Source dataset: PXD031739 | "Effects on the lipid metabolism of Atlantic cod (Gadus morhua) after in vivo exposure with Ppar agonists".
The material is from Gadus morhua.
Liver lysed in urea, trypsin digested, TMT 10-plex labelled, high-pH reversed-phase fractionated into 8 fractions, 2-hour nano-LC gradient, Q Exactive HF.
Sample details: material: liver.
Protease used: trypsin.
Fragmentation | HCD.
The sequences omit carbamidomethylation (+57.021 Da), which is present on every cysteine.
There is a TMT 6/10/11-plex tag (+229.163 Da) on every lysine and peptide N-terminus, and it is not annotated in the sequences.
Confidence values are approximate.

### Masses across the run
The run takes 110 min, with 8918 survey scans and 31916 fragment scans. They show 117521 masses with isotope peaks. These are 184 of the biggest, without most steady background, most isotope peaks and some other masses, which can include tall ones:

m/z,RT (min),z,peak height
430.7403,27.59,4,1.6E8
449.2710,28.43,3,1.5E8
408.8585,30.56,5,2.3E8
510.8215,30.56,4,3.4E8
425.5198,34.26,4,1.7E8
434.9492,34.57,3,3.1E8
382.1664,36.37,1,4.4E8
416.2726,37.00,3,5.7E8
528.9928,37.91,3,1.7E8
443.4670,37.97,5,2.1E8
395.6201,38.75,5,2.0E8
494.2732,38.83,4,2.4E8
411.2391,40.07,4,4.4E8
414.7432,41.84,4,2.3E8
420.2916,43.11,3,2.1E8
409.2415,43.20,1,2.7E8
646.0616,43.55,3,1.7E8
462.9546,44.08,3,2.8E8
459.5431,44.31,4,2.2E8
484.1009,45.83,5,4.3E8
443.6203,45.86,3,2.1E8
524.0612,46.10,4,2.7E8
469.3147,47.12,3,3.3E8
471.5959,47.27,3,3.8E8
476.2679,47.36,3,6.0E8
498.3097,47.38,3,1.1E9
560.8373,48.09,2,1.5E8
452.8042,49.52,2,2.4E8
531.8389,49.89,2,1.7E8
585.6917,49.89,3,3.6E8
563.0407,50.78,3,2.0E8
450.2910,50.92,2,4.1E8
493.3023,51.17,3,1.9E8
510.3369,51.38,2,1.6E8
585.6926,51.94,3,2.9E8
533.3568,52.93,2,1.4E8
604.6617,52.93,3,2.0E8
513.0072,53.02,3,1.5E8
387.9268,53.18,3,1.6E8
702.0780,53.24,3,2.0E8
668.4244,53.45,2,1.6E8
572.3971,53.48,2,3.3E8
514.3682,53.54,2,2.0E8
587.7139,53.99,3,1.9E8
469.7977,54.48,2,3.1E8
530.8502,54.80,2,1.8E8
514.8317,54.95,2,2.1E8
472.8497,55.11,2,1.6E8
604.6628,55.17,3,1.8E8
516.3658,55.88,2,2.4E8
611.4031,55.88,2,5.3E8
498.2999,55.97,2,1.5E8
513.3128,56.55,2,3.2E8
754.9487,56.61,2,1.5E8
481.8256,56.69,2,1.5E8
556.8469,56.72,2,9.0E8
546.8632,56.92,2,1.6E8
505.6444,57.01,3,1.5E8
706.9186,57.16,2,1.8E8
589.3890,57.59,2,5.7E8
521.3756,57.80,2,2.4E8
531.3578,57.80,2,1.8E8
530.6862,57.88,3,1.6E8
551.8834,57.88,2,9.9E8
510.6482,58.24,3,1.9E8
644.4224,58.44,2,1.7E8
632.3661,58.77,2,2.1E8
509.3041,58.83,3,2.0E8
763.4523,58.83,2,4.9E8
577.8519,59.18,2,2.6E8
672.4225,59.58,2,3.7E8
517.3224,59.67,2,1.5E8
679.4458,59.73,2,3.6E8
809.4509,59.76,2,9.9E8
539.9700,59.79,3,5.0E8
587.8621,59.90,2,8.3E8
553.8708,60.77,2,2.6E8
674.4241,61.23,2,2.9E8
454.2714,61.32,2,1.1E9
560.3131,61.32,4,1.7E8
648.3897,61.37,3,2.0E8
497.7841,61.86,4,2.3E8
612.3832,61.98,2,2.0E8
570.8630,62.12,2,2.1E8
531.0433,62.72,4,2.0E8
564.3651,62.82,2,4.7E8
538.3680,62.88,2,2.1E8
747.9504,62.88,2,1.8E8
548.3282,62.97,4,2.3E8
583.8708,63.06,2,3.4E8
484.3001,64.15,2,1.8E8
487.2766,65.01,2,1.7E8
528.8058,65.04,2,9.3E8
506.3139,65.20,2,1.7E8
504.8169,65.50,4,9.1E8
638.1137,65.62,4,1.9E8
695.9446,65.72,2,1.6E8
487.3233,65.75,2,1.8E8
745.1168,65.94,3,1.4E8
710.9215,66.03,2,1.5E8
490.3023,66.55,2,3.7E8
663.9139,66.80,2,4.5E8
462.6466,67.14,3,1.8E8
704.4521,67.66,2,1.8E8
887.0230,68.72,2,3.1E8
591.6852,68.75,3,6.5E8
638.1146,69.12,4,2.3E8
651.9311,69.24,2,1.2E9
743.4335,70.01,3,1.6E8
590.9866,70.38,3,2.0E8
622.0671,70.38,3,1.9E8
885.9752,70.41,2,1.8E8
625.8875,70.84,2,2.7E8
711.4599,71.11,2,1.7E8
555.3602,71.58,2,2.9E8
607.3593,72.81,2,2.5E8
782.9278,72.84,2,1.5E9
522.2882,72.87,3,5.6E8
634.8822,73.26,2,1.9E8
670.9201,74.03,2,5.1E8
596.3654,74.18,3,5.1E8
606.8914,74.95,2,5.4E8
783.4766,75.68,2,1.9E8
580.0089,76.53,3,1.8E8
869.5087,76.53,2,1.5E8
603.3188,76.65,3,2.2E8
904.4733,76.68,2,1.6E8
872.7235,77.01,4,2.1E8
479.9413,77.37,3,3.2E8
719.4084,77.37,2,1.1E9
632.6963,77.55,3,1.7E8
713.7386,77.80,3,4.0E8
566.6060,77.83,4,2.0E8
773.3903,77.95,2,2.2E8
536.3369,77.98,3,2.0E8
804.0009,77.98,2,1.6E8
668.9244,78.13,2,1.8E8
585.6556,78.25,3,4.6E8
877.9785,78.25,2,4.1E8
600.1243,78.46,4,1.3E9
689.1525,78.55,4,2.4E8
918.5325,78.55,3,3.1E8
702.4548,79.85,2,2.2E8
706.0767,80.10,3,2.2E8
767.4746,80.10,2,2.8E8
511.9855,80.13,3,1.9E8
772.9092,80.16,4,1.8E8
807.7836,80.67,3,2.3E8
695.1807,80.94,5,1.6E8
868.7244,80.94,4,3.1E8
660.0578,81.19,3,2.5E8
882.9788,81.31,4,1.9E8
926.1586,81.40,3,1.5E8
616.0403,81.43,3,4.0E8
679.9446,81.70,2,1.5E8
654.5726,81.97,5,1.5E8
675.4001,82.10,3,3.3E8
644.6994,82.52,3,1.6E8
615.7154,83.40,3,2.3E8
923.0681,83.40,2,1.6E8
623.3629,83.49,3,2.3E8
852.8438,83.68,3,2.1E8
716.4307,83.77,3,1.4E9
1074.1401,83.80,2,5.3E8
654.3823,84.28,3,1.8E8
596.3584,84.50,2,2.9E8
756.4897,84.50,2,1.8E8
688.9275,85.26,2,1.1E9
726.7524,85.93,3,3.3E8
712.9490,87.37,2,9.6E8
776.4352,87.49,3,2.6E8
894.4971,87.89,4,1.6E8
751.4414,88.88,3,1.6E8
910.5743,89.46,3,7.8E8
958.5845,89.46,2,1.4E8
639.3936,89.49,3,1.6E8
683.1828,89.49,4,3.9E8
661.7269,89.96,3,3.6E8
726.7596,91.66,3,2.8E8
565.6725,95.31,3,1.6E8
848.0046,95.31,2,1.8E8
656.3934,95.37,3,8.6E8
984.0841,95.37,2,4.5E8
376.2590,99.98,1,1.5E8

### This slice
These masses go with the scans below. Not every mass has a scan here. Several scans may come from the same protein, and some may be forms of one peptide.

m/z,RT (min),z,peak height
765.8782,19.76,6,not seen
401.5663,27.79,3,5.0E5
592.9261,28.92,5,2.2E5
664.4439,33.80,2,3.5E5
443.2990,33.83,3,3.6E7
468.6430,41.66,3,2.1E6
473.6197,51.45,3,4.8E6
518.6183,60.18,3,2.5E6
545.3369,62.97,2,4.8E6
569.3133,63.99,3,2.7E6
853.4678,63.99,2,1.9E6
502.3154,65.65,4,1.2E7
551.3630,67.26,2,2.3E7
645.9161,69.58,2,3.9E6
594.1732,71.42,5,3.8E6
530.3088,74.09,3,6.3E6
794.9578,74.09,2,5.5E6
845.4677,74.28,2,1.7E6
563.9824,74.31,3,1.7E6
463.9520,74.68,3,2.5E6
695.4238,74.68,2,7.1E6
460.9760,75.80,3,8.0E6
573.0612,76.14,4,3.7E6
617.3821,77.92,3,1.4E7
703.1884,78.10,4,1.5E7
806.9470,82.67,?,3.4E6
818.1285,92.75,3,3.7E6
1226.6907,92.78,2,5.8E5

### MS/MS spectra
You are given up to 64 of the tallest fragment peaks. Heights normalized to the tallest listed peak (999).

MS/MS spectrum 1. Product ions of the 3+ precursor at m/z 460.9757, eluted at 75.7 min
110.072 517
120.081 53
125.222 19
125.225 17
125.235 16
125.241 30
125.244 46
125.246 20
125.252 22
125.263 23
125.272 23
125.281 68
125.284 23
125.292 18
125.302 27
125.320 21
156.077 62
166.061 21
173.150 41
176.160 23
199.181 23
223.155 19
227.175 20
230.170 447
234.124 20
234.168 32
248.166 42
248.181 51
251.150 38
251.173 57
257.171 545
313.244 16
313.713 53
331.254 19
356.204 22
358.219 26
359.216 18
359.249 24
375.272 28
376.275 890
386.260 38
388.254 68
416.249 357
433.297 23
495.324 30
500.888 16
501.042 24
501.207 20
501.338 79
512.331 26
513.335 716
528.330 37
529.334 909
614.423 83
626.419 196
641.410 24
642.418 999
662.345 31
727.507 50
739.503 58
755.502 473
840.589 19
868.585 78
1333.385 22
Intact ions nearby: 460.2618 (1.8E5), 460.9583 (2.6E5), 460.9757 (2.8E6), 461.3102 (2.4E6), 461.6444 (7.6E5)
Peaks accounted for: y1 at 376.275; y2 at 513.335; y2++ at 257.171; y3 at 626.419; y3++ at 313.713; y4 at 739.503; b1 at 416.249; b2 at 529.334; b3 at 642.418; b4 at 755.502; b5 at 868.585; y1-NH3 at 359.249; y2-H2O at 495.324; a1 at 388.254; a2 at 501.338; a3 at 614.423; a4 at 727.507; a5 at 840.589; internal-LL-CO at 199.181; internal-LH-CO at 223.155; internal-LL at 227.175; internal-LH at 251.150; imm. H at 110.072; whole tag at 230.170
Candidate peptides:
1. WLLLLHK, probability 99%
Source protein: Glycogen debranching enzyme (agla, A0A8C5FKT3)

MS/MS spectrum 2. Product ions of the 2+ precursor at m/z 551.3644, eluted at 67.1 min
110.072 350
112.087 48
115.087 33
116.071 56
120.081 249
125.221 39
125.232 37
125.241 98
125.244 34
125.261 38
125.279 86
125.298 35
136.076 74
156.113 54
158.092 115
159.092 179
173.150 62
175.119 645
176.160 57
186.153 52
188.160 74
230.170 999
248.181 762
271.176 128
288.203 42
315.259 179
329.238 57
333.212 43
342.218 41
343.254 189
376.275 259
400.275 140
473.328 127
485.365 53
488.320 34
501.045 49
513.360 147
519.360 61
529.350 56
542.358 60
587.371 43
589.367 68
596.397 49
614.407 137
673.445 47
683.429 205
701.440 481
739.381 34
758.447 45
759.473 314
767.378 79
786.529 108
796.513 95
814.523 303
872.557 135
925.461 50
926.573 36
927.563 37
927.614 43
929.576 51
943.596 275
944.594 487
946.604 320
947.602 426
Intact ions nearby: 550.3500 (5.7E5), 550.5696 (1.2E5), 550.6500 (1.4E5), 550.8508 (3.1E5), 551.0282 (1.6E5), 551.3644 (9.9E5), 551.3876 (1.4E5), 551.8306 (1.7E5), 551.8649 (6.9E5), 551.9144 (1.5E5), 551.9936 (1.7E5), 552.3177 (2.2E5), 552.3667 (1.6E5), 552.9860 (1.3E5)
Peaks accounted for: y1 at 175.119; y2 at 288.203; y4 at 488.320; y5 at 589.367; y7 at 759.473; b1 at 343.254; b2 at 400.275; b3 at 513.360; b4 at 614.407; b5 at 701.440; b6 at 814.523; b7 at 927.614; y1-NH3 at 158.092; y2-NH3 at 271.176; b4-H2O at 596.397; b5-H2O at 683.429; b6-H2O at 796.513; a1 at 315.259; a3 at 485.365; a5 at 673.445; a6 at 786.529; precursor-H2O++ at 542.358; imm. R-NH3 at 112.087; whole tag at 230.170
Candidate peptides:
1. LGITSLIR, probability 99%
Source protein: Glycogen debranching enzyme (agla, A0A8C5FKT3)

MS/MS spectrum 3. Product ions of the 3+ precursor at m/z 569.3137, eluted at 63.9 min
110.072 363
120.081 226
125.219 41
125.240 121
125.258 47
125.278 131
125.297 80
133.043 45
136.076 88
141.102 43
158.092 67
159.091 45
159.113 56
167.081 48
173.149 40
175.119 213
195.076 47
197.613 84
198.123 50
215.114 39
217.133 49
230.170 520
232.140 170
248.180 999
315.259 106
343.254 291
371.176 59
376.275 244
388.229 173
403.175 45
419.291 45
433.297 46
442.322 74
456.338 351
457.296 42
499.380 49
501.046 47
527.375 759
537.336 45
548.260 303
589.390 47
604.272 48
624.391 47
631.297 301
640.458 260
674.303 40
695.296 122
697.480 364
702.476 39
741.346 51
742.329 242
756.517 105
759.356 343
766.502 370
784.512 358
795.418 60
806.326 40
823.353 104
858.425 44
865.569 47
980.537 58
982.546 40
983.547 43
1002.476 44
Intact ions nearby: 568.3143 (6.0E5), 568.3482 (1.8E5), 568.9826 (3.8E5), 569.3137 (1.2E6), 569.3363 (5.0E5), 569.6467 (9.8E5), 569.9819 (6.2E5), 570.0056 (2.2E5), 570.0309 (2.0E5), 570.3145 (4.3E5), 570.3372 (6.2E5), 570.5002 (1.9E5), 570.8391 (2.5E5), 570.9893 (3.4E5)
Peaks accounted for: y1 at 175.119; y2 at 232.140; y4 at 388.229; y5 at 548.260; y6 at 695.296; y7 at 823.353; b1 at 343.254; b2 at 456.338; b3 at 527.375; b4 at 640.458; b5 at 697.480; b6 at 784.512; y1-NH3 at 158.092; y2-NH3 at 215.114; y6-CH4SO at 631.297; y7-CH4SO at 759.356; y7-NH3 at 806.326; y8-CH4SO at 858.425; y10-CH4SO at 1002.476; b6-H2O at 766.502; b7-H2O at 865.569; a1 at 315.259; a3 at 499.380; a6 at 756.517; imm. C(cam) at 133.043; whole tag at 230.170
Candidate peptides:
1. LLALGSVQM[+15.9949]CGVGR, probability 99%
Source protein: Glycogen debranching enzyme (agla, A0A8C5FKT3)

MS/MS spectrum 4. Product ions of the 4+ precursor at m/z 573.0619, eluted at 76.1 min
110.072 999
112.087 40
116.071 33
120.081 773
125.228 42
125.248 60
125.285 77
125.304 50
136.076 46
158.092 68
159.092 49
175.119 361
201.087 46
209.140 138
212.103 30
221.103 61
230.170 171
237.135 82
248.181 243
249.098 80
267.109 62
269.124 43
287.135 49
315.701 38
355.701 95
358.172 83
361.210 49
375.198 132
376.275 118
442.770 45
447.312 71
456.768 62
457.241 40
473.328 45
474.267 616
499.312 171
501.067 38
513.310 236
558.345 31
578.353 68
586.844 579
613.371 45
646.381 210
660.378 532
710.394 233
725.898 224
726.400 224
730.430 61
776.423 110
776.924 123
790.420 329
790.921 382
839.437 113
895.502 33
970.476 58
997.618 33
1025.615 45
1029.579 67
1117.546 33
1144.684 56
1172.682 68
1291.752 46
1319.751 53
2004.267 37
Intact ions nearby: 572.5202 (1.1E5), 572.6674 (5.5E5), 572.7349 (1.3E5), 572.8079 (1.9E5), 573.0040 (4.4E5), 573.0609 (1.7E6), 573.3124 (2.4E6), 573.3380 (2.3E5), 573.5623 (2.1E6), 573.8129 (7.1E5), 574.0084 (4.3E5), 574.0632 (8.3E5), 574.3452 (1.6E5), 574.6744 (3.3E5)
Peaks accounted for: y1 at 175.119; y3 at 375.198; y4 at 474.267; y6 at 710.394; y6++ at 355.701; y7 at 839.437; y8 at 970.476; y9 at 1117.546; b1 at 361.210; b3++ at 315.701; b7++ at 456.768; b8 at 1025.615; b8++ at 513.310; b9 at 1172.682; b9++ at 586.844; b10 at 1319.751; b10++ at 660.378; b11++ at 725.898; b12++ at 790.420; y1-NH3 at 158.092; y2-NH3 at 287.135; y3-NH3 at 358.172; y4-NH3 at 457.241; b3-NH3 at 613.371; b7-NH3 at 895.502; a8 at 997.618; a9 at 1144.684; a10 at 1291.752; internal-AE at 201.087; internal-HV-CO at 209.140; internal-PGG at 212.103; internal-HV at 237.135; internal-EH-H2O at 249.098; internal-EH at 267.109; imm. H at 110.072; imm. R-NH3 at 112.087; imm. F at 120.081; whole tag at 230.170; b11++ M+1 at 726.400; b12++ M+1 at 790.921
Candidate peptides:
1. MLRPGGALFFMEHVVAER, probability 99%
Source protein: Thiol methyltransferase 1A, tandem duplicate 3 (LOC115557257, A0A8C4Z062)

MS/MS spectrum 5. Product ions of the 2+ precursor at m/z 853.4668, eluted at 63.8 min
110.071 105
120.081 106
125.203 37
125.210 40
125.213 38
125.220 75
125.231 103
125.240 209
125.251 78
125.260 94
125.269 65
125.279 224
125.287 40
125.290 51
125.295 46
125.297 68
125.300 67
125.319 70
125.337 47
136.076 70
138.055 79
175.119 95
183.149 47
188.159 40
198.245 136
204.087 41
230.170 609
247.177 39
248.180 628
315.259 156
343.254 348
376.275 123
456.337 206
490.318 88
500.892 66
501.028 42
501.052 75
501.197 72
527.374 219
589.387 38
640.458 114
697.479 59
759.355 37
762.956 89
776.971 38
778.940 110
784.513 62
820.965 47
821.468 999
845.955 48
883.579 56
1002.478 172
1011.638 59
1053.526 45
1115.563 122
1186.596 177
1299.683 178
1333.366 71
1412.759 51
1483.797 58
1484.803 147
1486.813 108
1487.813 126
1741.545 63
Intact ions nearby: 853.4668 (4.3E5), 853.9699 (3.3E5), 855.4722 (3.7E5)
Same neutral mass as scan 3, in a different charge state and at about the same time. Shared peaks include that scan's b1, b2, b3, b4, b5, b6 and y1.
Peaks accounted for: y1 at 175.119; b1 at 343.254; b2 at 456.337; b3 at 527.374; b4 at 640.458; b5 at 697.479; b6 at 784.513; b7 at 883.579; b8 at 1011.638; y7-CH4SO at 759.355; y10-CH4SO at 1002.478; y11-CH4SO at 1115.563; y12-CH4SO at 1186.596; y13-CH4SO at 1299.683; a1 at 315.259; precursor-CH4SO++ at 821.468; whole tag at 230.170
Candidate peptides:
1. LLALGSVQM[+15.9949]CGVGR, probability 99%
Source protein: Glycogen debranching enzyme (agla, A0A8C5FKT3)

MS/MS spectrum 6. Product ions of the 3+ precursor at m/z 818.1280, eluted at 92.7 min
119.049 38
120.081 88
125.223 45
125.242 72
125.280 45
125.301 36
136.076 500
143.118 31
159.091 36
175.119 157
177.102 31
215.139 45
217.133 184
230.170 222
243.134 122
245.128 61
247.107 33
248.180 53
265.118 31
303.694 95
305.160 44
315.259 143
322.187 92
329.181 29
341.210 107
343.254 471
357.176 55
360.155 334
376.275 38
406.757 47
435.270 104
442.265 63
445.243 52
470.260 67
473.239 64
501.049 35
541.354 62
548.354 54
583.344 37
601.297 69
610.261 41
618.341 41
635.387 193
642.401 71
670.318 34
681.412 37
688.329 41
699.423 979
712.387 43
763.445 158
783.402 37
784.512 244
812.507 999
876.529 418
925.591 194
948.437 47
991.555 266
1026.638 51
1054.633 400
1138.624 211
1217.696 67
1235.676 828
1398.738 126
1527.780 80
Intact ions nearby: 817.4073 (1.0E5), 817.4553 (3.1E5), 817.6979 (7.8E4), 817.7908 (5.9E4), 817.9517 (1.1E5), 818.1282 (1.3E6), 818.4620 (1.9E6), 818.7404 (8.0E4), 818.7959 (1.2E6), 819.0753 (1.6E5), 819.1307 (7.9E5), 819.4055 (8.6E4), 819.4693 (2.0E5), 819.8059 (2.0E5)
Peaks accounted for: y1 at 175.119; y2 at 322.187; y3 at 435.270; y4 at 548.354; y5 at 635.387; y6 at 763.445; y7 at 876.529; y8 at 991.555; y9 at 1138.624; y10 at 1235.676; y10++ at 618.341; y11 at 1398.738; y12 at 1527.780; b1 at 343.254; b3 at 541.354; b4 at 642.401; b5 at 699.423; b6 at 812.507; b7 at 925.591; b8 at 1054.633; b9 at 1217.696; y2-NH3 at 305.160; b5-H2O at 681.412; a1 at 315.259; a6 at 784.512; a8 at 1026.638; internal-IE-CO at 215.139; internal-PF-CO at 217.133; internal-IE at 243.134; internal-PF at 245.128; internal-LQS at 329.181; internal-DLQ at 357.176; internal-PFD at 360.155; internal-LQSI at 442.265; internal-PTTGI at 470.260; internal-PFDL at 473.239; internal-PTTGII at 583.344; internal-PFDLQ at 601.297; internal-PFDLQS at 688.329; imm. F at 120.081; imm. Y at 136.076; whole tag at 230.170
Candidate peptides:
1. IPTTGIIEYPFDLQSIIFR, probability 99%
Source protein: Guanine nucleotide-binding protein subunit alpha (LOC115555099, A0A8C4Z5M3)

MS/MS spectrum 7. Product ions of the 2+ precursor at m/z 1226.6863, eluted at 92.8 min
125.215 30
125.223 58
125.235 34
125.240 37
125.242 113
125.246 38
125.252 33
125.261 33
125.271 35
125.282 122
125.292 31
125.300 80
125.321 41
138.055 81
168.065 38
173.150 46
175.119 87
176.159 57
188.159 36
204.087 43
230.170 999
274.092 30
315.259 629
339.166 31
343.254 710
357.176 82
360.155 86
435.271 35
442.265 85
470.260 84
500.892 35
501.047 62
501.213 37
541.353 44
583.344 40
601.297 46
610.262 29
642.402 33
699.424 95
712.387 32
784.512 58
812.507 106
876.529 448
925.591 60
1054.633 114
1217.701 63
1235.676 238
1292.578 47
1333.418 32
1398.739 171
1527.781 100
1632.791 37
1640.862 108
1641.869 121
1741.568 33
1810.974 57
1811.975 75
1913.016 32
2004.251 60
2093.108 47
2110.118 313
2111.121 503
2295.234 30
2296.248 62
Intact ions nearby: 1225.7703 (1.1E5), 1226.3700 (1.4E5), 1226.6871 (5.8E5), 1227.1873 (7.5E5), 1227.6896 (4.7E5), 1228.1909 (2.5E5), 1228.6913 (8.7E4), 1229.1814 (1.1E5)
Same neutral mass as scan 6, at another charge and at about the same time. Shared peaks include that scan's b8, b9, y1, y3, y7, y10, y11 and y12.
Peaks accounted for: y1 at 175.119; y3 at 435.271; y7 at 876.529; y10 at 1235.676; y11 at 1398.739; y12 at 1527.781; y13 at 1640.862; y15 at 1810.974; y18 at 2110.118; b1 at 343.254; b3 at 541.353; b4 at 642.402; b5 at 699.424; b6 at 812.507; b7 at 925.591; b8 at 1054.633; b9 at 1217.701; y18-NH3 at 2093.108; a1 at 315.259; a6 at 784.512; internal-DLQ at 357.176; internal-PFD at 360.155; internal-LQSI at 442.265; internal-PTTGI at 470.260; internal-PTTGII at 583.344; internal-PFDLQ at 601.297; whole tag at 230.170; y13 M+1 at 1641.869; y15 M+1 at 1811.975; y18 M+1 at 2111.121
Candidate peptides:
1. IPTTGIIEYPFDLQSIIFR, probability 99%
Source protein: Guanine nucleotide-binding protein subunit alpha (LOC115555099, A0A8C4Z5M3)

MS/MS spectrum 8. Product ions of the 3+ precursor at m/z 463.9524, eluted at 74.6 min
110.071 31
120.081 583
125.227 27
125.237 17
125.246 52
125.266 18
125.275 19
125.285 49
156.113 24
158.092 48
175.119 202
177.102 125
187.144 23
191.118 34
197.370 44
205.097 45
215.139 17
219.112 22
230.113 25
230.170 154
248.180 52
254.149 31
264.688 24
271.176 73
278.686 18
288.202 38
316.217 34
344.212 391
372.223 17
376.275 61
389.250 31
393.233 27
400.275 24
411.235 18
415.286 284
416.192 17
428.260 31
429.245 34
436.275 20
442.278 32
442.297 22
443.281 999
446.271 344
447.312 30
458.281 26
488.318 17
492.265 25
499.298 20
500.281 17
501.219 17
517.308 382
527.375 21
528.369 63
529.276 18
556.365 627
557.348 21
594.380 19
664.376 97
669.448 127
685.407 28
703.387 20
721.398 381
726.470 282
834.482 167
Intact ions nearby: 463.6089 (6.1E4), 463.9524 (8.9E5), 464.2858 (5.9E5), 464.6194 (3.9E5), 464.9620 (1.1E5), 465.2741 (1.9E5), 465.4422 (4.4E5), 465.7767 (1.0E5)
Peaks accounted for: y1 at 175.119; y2 at 288.202; y3 at 389.250; y4 at 446.271; y5 at 517.308; y6 at 664.376; y7 at 721.398; y8 at 834.482; b1 at 344.212; b2 at 443.281; b3 at 556.365; b4 at 669.448; b5 at 726.470; y1-NH3 at 158.092; y2-NH3 at 271.176; y3-NH3 at 372.223; y4-H2O at 428.260; y4-NH3 at 429.245; y5-H2O at 499.298; y5-NH3 at 500.281; y7-H2O at 703.387; a1 at 316.217; a2 at 415.286; a3 at 528.369; internal-GF-CO at 177.102; internal-TL-CO at 187.144; internal-FA-CO at 191.118; internal-GF at 205.097; internal-TL at 215.139; internal-FA at 219.112; internal-AGT at 230.113; imm. F at 120.081; whole tag at 230.170
Candidate peptides:
1. NVILGFAGTLR, probability 99%
Source protein: Glycogen debranching enzyme (agla, A0A8C5FKT3)

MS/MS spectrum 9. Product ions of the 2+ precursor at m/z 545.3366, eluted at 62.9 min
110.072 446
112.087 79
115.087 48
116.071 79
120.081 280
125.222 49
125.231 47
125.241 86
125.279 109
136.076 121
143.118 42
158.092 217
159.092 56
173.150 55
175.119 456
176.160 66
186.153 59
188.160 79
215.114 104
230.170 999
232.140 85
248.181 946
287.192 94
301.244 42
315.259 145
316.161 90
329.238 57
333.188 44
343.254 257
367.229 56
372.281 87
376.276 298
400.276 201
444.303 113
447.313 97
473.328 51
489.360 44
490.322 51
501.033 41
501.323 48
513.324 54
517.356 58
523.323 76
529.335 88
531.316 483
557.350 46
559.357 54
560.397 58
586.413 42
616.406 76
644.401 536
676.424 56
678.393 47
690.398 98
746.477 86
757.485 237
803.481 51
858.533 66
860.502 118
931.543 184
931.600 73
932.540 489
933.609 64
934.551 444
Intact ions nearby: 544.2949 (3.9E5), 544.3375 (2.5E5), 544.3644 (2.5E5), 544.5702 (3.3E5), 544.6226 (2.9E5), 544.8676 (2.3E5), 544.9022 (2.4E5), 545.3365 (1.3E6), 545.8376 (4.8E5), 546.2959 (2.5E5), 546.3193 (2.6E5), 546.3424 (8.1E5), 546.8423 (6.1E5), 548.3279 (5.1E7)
Peaks accounted for: y1 at 175.119; y2 at 232.140; y3 at 333.188; y5 at 559.357; y6 at 690.398; y7 at 803.481; b1 at 287.192; b2 at 400.276; b3 at 531.316; b4 at 644.401; b5 at 757.485; b6 at 858.533; y1-NH3 at 158.092; y2-NH3 at 215.114; y3-NH3 at 316.161; a2 at 372.281; a4 at 616.406; imm. R-NH3 at 112.087; whole tag at 230.170
Candidate peptides:
1. GLMLLTGR, probability 99%
Source protein: Glycogen debranching enzyme (agla, A0A8C5FKT3)

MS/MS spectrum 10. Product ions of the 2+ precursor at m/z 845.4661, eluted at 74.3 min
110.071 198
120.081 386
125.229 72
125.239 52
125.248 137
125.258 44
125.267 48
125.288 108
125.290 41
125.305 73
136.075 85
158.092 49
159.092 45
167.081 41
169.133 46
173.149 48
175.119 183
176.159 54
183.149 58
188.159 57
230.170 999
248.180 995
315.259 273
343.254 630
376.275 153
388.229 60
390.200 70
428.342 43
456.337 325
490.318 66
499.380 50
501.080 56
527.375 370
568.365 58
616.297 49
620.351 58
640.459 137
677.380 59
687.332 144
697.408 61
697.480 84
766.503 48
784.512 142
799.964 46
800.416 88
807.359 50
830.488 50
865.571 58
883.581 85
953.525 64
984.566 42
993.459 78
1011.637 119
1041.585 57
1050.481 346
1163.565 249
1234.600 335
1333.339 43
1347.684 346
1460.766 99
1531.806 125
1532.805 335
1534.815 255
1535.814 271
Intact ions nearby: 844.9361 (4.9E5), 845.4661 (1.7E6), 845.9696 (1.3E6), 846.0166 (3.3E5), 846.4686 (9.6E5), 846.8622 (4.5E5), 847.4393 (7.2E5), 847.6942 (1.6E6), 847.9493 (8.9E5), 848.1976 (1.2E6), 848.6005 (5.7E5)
Against scan 5, the neutral mass is about 16.00 Da lighter. The peaks in common include scan 5's b2, b3, b4, b5, b6, b7, b8 and y1.
Peaks accounted for: y1 at 175.119; y4 at 388.229; y7 at 807.359; y9 at 993.459; y10 at 1050.481; y11 at 1163.565; y12 at 1234.600; y13 at 1347.684; b1 at 343.254; b2 at 456.337; b3 at 527.375; b4 at 640.459; b5 at 697.480; b6 at 784.512; b7 at 883.581; b8 at 1011.637; y1-NH3 at 158.092; b6-H2O at 766.503; b7-H2O at 865.571; a1 at 315.259; a2 at 428.342; a3 at 499.380; whole tag at 230.170
Candidate peptides:
1. LLALGSVQMCGVGR, probability 90%
Source protein: Glycogen debranching enzyme (agla, A0A8C5FKT3)

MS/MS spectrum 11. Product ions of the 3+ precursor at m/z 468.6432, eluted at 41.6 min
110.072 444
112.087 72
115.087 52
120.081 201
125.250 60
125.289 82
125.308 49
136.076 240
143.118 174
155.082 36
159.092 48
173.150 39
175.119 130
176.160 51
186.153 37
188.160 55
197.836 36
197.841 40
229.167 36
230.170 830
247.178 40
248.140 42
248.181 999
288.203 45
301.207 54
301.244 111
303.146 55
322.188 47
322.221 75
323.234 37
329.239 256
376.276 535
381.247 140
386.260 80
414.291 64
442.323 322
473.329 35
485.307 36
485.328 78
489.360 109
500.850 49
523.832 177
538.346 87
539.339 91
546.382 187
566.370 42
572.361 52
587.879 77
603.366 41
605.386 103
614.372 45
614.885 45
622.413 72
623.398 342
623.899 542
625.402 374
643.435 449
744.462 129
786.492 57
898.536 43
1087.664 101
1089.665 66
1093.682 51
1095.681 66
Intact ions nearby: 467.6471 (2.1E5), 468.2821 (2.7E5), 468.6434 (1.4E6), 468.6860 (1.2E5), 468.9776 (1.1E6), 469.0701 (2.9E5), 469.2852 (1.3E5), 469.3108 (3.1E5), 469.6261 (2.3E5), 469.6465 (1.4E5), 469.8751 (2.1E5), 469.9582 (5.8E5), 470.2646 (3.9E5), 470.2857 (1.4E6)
Peaks accounted for: y1 at 376.276; y2 at 489.360; y3 at 546.382; y4 at 643.435; y4++ at 322.221; y7++ at 538.346; b1 at 329.239; b2 at 442.323; b3 at 605.386; b4++ at 381.247; b4-NH3 at 744.462; b6-NH3 at 898.536; a1 at 301.244; imm. R-NH3 at 112.087; imm. Y at 136.076; whole tag at 230.170
Candidate peptides:
1. VLYRPGLK, probability 99%
Source protein: Ammonium transporter Rh type A (rhag, A0A8C4YTK8)

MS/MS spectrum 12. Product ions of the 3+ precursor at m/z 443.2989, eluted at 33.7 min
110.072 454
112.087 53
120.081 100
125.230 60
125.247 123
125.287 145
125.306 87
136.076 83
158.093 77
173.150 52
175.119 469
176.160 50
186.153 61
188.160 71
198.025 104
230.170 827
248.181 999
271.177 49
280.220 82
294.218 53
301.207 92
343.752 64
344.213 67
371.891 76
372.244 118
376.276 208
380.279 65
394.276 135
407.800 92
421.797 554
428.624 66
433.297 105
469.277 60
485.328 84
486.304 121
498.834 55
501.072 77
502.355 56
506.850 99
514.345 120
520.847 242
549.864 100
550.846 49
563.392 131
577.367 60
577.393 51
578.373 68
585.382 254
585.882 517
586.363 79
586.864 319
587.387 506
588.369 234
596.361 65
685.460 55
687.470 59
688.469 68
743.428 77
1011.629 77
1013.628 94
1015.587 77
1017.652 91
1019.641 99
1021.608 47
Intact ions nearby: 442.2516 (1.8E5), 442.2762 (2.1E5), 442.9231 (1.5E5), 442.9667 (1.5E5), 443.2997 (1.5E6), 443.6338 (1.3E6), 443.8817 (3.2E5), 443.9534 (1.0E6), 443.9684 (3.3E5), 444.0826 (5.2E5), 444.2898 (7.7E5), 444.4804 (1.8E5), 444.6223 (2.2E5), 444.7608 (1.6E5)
Peaks accounted for: y1 at 175.119; y4 at 486.304; y7++ at 514.345; b1 at 301.207; b2 at 372.244; b3 at 485.328; b4++ at 421.797; b6++ at 520.847; b7++ at 577.393; y1-NH3 at 158.093; y2-NH3 at 271.177; y4-NH3 at 469.277; imm. R-NH3 at 112.087; whole tag at 230.170
Candidate peptides:
1. AALKPTLR, probability 99%
Source protein: ATP synthase F1 subunit epsilon (atp5f1e, A0A8C5B4L6)

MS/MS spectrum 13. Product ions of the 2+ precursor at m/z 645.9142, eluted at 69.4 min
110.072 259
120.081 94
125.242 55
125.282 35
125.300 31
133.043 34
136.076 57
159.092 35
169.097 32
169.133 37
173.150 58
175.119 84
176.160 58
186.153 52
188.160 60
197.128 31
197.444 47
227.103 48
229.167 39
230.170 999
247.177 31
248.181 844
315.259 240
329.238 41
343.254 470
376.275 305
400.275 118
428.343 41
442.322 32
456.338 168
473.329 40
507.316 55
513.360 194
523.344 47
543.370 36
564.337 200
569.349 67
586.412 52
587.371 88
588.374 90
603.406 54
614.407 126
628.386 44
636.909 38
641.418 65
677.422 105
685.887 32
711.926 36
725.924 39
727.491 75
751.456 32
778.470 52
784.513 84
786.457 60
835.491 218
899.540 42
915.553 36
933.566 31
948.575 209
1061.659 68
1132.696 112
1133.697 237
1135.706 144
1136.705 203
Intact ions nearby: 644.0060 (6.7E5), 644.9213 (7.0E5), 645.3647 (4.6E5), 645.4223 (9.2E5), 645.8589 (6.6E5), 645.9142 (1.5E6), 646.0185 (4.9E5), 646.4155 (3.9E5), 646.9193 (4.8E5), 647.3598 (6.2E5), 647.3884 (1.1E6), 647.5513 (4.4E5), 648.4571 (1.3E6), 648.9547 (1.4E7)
Peaks accounted for: y1 at 376.275; y2 at 507.316; y3 at 564.337; y4 at 677.422; y5 at 778.470; y6 at 835.491; y7 at 948.575; b1 at 343.254; b2 at 456.338; b3 at 513.360; b4 at 614.407; b5 at 727.491; b6 at 784.513; b7 at 915.553; a1 at 315.259; a2 at 428.343; a4 at 586.412; precursor-H2O++ at 636.909; whole tag at 230.170
Candidate peptides:
1. LLGTLGMK, probability 99%
Source protein: Glycogen debranching enzyme (agla, A0A8C5FKT3)

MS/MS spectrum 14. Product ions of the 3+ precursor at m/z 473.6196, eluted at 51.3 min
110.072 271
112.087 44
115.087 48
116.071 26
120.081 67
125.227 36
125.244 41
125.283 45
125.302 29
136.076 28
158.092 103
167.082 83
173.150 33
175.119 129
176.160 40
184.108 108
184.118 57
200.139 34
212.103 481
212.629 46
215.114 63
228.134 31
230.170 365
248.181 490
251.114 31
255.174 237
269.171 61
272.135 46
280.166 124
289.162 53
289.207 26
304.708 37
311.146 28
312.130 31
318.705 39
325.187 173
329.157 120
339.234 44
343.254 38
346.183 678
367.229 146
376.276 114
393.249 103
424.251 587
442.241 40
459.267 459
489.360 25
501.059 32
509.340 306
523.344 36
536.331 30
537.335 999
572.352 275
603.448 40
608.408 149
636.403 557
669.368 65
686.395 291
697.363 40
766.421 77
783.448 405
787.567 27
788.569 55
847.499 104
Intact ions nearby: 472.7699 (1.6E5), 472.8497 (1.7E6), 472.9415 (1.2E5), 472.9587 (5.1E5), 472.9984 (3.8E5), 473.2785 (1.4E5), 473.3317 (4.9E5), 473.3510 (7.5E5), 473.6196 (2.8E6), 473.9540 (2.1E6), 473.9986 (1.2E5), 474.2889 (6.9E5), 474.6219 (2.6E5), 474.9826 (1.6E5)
Peaks accounted for: y1 at 175.119; y3 at 289.162; y4 at 346.183; y5 at 459.267; y6 at 572.352; y7 at 686.395; y8 at 783.448; b1 at 367.229; b1++ at 184.118; b2 at 424.251; b2++ at 212.629; b3 at 537.335; b3++ at 269.171; b4 at 636.403; b4++ at 318.705; b6 at 847.499; y1-NH3 at 158.092; y2-NH3 at 215.114; y3-NH3 at 272.135; y4-NH3 at 329.157; y5-NH3 at 442.241; y7-NH3 at 669.368; y8-NH3 at 766.421; a1 at 339.234; a3 at 509.340; a4 at 608.408; internal-PN-CO at 184.108; internal-NL-CO at 200.139; internal-PN at 212.103; internal-NL at 228.134; internal-PNL at 325.187; imm. H at 110.072; imm. R-NH3 at 112.087; whole tag at 230.170
Candidate peptides:
1. HGLVPNLLGGGR, probability 99%
Source protein: Glycogen debranching enzyme (agla, A0A8C5FKT3)

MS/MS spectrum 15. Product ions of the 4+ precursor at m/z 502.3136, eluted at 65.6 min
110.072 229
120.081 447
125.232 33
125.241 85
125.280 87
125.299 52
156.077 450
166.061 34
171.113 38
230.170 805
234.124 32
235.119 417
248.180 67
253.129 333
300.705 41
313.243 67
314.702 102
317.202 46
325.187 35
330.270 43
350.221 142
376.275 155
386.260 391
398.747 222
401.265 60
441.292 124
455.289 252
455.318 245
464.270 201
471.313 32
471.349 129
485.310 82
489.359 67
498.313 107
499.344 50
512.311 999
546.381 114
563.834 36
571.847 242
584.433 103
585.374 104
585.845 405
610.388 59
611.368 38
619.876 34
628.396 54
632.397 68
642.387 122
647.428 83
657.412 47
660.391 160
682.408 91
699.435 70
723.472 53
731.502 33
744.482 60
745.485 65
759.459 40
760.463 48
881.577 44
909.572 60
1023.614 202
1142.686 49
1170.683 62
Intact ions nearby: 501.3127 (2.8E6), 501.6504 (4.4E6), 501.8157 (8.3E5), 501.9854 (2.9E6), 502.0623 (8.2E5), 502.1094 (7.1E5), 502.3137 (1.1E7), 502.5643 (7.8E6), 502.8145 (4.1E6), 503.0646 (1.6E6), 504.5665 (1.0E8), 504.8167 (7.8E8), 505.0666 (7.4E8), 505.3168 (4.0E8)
Peaks accounted for: y1 at 156.077; y2 at 253.129; y3 at 610.388; y4 at 723.472; b3 at 628.396; b3++ at 314.702; b4 at 699.435; b4++ at 350.221; b5++ at 398.747; b6 at 909.572; b6++ at 455.289; b7 at 1023.614; b7++ at 512.311; b8 at 1170.683; b8++ at 585.845; b9++ at 642.387; b11+++ at 585.374; y2-H2O at 235.119; b3-NH3 at 611.368; b4-NH3 at 682.408; a6 at 881.577; a8 at 1142.686; internal-PLN at 325.187; internal-KP at 455.318; internal-IK at 471.349; internal-LIK at 584.433; internal-FLIK at 731.502; imm. H at 110.072; imm. F at 120.081; whole tag at 230.170
Candidate peptides:
1. RIEAPLNFLIKPH, probability 99%
Source protein: Thiol methyltransferase 1A, tandem duplicate 3 (LOC115557257, A0A8C4Z062)

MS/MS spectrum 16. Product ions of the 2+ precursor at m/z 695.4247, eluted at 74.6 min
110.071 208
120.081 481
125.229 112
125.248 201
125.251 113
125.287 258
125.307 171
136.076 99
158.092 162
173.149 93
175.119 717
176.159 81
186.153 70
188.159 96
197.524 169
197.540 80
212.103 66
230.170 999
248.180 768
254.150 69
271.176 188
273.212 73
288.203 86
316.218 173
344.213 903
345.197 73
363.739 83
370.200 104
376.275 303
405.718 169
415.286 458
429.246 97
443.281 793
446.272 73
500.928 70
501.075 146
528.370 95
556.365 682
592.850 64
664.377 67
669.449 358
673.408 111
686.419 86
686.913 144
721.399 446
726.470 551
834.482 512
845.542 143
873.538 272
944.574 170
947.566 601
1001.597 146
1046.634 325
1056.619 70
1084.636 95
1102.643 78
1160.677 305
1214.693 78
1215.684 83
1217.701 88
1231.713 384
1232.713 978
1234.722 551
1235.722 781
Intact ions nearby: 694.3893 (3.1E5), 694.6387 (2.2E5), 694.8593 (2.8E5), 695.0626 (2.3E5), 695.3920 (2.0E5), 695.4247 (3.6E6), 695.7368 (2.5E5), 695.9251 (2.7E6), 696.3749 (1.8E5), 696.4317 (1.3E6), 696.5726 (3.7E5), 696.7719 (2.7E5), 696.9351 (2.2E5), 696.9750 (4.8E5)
Same neutral mass as scan 8, at another charge and at about the same time. Shared peaks include scan 8's b4, b5, y1, y2, y4, y6, y7 and y8.
Peaks accounted for: y1 at 175.119; y2 at 288.203; y4 at 446.272; y6 at 664.377; y7 at 721.399; y8 at 834.482; y9 at 947.566; y10 at 1046.634; b1 at 344.213; b2 at 443.281; b3 at 556.365; b4 at 669.449; b5 at 726.470; b6 at 873.538; b7 at 944.574; b8 at 1001.597; b9 at 1102.643; y1-NH3 at 158.092; y2-NH3 at 271.176; y4-NH3 at 429.246; b9-H2O at 1084.636; a1 at 316.218; a2 at 415.286; a3 at 528.370; a6 at 845.542; precursor-H2O++ at 686.419; precursor-NH3++ at 686.913; imm. F at 120.081; whole tag at 230.170
Candidate peptides:
1. NVILGFAGTLR, probability 99%
Source protein: Glycogen debranching enzyme (agla, A0A8C5FKT3)

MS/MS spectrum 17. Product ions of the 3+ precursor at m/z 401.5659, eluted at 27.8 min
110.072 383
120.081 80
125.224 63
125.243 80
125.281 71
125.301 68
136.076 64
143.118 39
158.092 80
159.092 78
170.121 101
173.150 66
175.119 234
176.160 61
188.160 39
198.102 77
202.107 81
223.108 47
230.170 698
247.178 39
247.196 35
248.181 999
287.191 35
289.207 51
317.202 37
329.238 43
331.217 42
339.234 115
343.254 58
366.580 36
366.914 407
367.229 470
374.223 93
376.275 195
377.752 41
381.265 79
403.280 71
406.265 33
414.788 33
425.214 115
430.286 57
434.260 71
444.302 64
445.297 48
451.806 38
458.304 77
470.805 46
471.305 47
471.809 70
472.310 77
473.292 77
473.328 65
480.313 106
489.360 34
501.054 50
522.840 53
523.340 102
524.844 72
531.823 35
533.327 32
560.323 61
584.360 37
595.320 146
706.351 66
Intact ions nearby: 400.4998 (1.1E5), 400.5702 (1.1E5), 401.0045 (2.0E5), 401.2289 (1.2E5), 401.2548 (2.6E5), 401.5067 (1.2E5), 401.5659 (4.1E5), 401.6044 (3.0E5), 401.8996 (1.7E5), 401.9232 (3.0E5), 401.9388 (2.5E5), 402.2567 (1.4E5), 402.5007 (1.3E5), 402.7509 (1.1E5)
Peaks accounted for: y1 at 175.119; y3 at 425.214; y5 at 595.320; b1 at 367.229; b2 at 480.313; y1-NH3 at 158.092; y6-NH3 at 706.351; a1 at 339.234; imm. H at 110.072; imm. Y at 136.076; whole tag at 230.170
Candidate peptides:
1. HLQGISYR, probability 98%
Source protein: Glycogen debranching enzyme (agla, A0A8C5FKT3)

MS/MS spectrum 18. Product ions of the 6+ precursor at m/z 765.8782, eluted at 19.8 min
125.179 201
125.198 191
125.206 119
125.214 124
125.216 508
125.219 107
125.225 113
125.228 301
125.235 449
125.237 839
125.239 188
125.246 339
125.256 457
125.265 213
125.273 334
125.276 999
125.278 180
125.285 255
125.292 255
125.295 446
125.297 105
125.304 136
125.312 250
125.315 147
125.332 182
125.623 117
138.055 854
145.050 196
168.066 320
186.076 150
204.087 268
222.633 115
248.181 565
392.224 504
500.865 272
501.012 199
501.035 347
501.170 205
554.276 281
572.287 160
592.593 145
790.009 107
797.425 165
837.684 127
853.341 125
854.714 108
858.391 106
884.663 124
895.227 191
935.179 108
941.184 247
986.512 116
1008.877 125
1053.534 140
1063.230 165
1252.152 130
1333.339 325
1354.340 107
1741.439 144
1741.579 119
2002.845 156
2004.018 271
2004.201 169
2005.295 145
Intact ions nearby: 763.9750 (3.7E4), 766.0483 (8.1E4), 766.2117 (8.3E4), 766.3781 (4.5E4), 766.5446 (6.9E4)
Peaks accounted for: none
Candidate peptides: unknown

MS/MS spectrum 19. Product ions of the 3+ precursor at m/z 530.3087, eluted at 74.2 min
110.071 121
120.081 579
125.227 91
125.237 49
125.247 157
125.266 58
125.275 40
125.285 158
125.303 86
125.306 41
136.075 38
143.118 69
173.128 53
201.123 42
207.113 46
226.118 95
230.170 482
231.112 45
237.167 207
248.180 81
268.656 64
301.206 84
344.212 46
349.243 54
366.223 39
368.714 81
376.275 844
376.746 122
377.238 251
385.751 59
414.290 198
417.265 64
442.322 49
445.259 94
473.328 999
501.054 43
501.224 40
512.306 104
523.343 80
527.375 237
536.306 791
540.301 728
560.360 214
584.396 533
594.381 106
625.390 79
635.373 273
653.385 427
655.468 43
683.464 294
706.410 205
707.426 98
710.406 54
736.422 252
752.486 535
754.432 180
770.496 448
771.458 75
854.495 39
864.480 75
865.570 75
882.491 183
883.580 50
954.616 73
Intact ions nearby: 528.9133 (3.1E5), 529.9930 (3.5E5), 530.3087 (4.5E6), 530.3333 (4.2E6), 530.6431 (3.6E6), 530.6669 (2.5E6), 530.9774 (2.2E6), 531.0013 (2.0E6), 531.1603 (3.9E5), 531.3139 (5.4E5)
Peaks accounted for: y1 at 376.275; y2 at 473.328; y2++ at 237.167; y3 at 560.360; y4 at 707.426; b1 at 377.238; b2 at 540.301; b3 at 653.385; b4 at 754.432; b5 at 882.491; b3-H2O at 635.373; b4-H2O at 736.422; b5-H2O at 864.480; a1 at 349.243; a2 at 512.306; a3 at 625.390; a5 at 854.495; imm. F at 120.081; imm. Y at 136.075; whole tag at 230.170
Candidate peptides:
1. FYLTQFSPK, probability 99%
Source protein: Glycogen debranching enzyme (agla, A0A8C5FKT3)

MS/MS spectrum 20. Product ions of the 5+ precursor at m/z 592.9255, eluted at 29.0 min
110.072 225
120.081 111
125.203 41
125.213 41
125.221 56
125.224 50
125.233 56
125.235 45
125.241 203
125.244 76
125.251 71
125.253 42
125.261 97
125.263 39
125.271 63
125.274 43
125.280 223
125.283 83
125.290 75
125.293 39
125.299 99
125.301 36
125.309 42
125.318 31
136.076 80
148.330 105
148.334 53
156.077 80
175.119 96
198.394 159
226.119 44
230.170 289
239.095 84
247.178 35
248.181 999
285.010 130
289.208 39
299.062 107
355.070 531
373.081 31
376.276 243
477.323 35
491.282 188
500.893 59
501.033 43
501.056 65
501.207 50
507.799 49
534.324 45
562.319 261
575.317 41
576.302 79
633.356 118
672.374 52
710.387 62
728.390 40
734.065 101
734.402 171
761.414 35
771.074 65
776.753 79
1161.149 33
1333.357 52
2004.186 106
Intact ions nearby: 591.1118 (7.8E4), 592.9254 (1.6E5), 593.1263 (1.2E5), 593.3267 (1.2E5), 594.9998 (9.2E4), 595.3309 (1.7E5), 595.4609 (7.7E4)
Peaks accounted for: none
Candidate peptides: unassigned

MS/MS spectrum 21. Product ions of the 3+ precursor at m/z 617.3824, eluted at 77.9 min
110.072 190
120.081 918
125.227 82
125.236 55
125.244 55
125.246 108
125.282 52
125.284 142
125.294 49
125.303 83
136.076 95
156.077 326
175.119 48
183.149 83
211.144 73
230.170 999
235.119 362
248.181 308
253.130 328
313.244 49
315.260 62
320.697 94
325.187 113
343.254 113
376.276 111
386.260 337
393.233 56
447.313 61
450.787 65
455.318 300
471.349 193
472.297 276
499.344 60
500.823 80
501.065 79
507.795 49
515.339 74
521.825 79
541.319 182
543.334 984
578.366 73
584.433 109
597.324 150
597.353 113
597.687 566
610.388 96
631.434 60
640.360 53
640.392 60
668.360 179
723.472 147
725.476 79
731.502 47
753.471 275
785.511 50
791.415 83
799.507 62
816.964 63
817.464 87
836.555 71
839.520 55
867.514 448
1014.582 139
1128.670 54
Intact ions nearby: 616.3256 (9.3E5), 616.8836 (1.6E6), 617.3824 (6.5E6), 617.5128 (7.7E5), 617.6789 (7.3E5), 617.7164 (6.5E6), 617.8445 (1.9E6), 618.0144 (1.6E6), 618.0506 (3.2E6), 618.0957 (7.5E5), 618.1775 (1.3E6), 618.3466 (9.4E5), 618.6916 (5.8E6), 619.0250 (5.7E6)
Compared with scan 15, this peptide measures about 156.10 Da lighter. Shared peaks include that scan's y1, y2, y3 and y4. Shifted by that mass: that scan's b3 to 472.297 (b2 here), b4 to 543.334 (b3 here), b6 to 753.471 (b5 here), b7 to 867.514 (b6 here), b8 to 1014.582 (b7 here).
Peaks accounted for: y1 at 156.077; y2 at 253.130; y3 at 610.388; y4 at 723.472; y5 at 836.555; b1 at 343.254; b2 at 472.297; b3 at 543.334; b4 at 640.392; b5 at 753.471; b6 at 867.514; b7 at 1014.582; b10++ at 799.507; y2-H2O at 235.119; b11-NH3++ at 839.520; a1 at 315.260; a3 at 515.339; a5 at 725.476; internal-PL-CO at 183.149; internal-PL at 211.144; internal-PLN at 325.187; internal-KP at 455.318; internal-IK at 471.349; internal-LIK at 584.433; internal-FLIK at 731.502; imm. H at 110.072; imm. F at 120.081; whole tag at 230.170
Candidate peptides:
1. IEAPLNFLIKPH, probability 99%
Source protein: Thiol methyltransferase 1A, tandem duplicate 3 (LOC115557257, A0A8C4Z062)

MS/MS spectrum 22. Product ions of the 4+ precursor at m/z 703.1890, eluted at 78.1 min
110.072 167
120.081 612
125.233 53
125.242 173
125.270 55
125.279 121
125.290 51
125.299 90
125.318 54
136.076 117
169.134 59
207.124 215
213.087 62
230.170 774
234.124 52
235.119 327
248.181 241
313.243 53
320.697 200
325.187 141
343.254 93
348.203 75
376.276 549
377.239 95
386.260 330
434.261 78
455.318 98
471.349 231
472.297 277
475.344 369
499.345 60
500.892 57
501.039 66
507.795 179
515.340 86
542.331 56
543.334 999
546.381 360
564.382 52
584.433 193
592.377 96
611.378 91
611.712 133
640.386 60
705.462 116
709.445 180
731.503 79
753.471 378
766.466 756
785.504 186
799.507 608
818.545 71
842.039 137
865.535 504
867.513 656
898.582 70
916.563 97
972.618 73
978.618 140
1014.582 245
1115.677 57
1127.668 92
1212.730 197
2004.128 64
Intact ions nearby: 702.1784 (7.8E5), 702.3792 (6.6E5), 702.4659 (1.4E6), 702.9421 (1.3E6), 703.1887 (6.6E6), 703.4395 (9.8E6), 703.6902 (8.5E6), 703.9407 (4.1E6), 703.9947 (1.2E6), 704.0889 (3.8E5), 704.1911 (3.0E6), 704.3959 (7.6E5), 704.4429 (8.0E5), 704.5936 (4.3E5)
Against scan 21, this peptide measures about 959.60 Da heavier. Recurring here: that scan's b1, b2, b3, b4, b5, b6, b7 and b10++. Moved by the same mass: scan 21's y1 to 1115.677 (y8 here), y2 to 1212.730 (y9 here).
Peaks accounted for: y1 at 376.276; y2 at 475.344; y3 at 546.381; y4 at 709.445; y5 at 766.466; y6 at 865.535; y7 at 978.618; y8 at 1115.677; y9 at 1212.730; y10++ at 785.504; y11++ at 842.039; y12++ at 898.582; b1 at 343.254; b2 at 472.297; b3 at 543.334; b4 at 640.386; b5 at 753.471; b6 at 867.513; b7 at 1014.582; b8 at 1127.668; b10++ at 799.507; b12++ at 916.563; b12+++ at 611.378; a3 at 515.340; internal-PH-CO at 207.124; internal-PH at 235.119; internal-PLN at 325.187; internal-PHI at 348.203; internal-KP at 455.318; internal-IK at 471.349; internal-LIK at 584.433; internal-KPH at 592.377; internal-IKPH at 705.462; internal-FLIK at 731.503; imm. H at 110.072; imm. F at 120.081; imm. Y at 136.076; whole tag at 230.170; b12+++ M+1 at 611.712
Candidate peptides:
1. IEAPLNFLIKPHIVGYAVK, probability 99%
Source protein: Thiol methyltransferase 1A, tandem duplicate 3 (LOC115557257, A0A8C4Z062)

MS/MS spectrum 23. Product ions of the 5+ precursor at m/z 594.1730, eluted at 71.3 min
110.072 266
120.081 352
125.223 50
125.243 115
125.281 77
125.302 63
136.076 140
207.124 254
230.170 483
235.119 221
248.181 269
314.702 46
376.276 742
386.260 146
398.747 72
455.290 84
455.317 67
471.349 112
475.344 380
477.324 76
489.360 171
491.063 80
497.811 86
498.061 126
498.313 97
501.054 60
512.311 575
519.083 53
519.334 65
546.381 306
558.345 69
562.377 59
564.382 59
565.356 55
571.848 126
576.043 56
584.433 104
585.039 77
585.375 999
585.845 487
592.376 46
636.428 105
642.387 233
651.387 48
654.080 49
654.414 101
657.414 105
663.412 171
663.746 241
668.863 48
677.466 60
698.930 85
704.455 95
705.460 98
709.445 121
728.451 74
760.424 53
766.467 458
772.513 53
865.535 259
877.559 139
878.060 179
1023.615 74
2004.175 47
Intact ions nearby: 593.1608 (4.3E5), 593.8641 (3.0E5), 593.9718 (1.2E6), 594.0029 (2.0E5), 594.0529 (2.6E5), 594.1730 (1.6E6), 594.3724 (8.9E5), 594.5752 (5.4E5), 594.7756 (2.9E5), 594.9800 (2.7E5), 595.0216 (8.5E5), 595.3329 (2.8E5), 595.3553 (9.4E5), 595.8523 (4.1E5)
Peaks accounted for: y1 at 376.276; y2 at 475.344; y3 at 546.381; y4 at 709.445; y5 at 766.467; y6 at 865.535; y8++ at 558.345; b3++ at 314.702; b5++ at 398.747; b6++ at 455.290; b7 at 1023.615; b7++ at 512.311; b8++ at 585.845; b9++ at 642.387; b10++ at 698.930; b11++ at 877.559; b11+++ at 585.375; b13+++ at 663.412; internal-PH-CO at 207.124; internal-PH at 235.119; internal-KP at 455.317; internal-IK at 471.349; internal-LIK at 584.433; internal-KPH at 592.376; internal-IKPH at 705.460; imm. H at 110.072; imm. F at 120.081; imm. Y at 136.076; whole tag at 230.170; b13+++ M+1 at 663.746; b11++ M+1 at 878.060
Candidate peptides:
1. RIEAPLNFLIKPHIVGYAVK isolated at M+1, probability 99%
Source protein: Thiol methyltransferase 1A, tandem duplicate 3 (LOC115557257, A0A8C4Z062)

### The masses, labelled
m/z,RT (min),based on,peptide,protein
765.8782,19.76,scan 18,unlabelled,-
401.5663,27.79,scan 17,HLQGISYR,agla
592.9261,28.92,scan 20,unlabelled,-
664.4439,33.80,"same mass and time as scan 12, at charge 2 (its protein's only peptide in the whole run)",AALKPTLR,atp5f1e (rests on one peptide)
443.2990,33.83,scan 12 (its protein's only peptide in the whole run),AALKPTLR,atp5f1e (rests on one peptide)
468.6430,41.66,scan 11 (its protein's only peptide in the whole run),VLYRPGLK,rhag (rests on one peptide)
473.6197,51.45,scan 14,HGLVPNLLGGGR,agla
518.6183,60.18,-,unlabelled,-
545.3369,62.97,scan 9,GLMLLTGR,agla
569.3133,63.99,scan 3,LLALGSVQM[+15.9949]CGVGR,agla
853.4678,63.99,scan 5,LLALGSVQM[+15.9949]CGVGR,agla
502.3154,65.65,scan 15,RIEAPLNFLIKPH,"Thiol methyltransferase 1A, tandem duplicate 3 (A0A8C4Z062)"
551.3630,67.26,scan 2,LGITSLIR,agla
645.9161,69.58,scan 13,LLGTLGMK,agla
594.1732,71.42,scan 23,RIEAPLNFLIKPHIVGYAVK isolated at M+1,"Thiol methyltransferase 1A, tandem duplicate 3 (A0A8C4Z062)"
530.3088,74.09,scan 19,FYLTQFSPK,agla
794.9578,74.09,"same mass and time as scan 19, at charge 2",FYLTQFSPK,agla
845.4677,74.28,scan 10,LLALGSVQMCGVGR,agla
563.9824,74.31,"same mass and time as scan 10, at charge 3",LLALGSVQMCGVGR,agla
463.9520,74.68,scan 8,NVILGFAGTLR,agla
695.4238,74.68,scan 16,NVILGFAGTLR,agla
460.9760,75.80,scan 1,WLLLLHK,agla
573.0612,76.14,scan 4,MLRPGGALFFMEHVVAER,"Thiol methyltransferase 1A, tandem duplicate 3 (A0A8C4Z062)"
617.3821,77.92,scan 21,IEAPLNFLIKPH,"Thiol methyltransferase 1A, tandem duplicate 3 (A0A8C4Z062)"
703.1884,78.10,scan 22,IEAPLNFLIKPHIVGYAVK,"Thiol methyltransferase 1A, tandem duplicate 3 (A0A8C4Z062)"
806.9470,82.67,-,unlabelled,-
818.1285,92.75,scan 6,IPTTGIIEYPFDLQSIIFR,Guanine nucleotide-binding protein subunit alpha (A0A8C4Z5M3)
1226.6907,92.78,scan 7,IPTTGIIEYPFDLQSIIFR,Guanine nucleotide-binding protein subunit alpha (A0A8C4Z5M3)

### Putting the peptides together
- Scans 1, 2, 3, 5, 8, 9, 10, 13, 14, 16, 17 and 19: 9 peptides of Glycogen debranching enzyme (agla, A0A8C5FKT3). These scans cover residues 575-582, 868-876, 1042-1055, 1112-1119, 1125-1147, 1214-1221, 1299-1305 and 1411-1418 of its 1535 residues.
- Scans 4, 15, 21, 22 and 23: 5 peptides of Thiol methyltransferase 1A, tandem duplicate 3 (LOC115557257, A0A8C4Z062). These scans cover residues 162-179 and 223-242 of its 242 residues.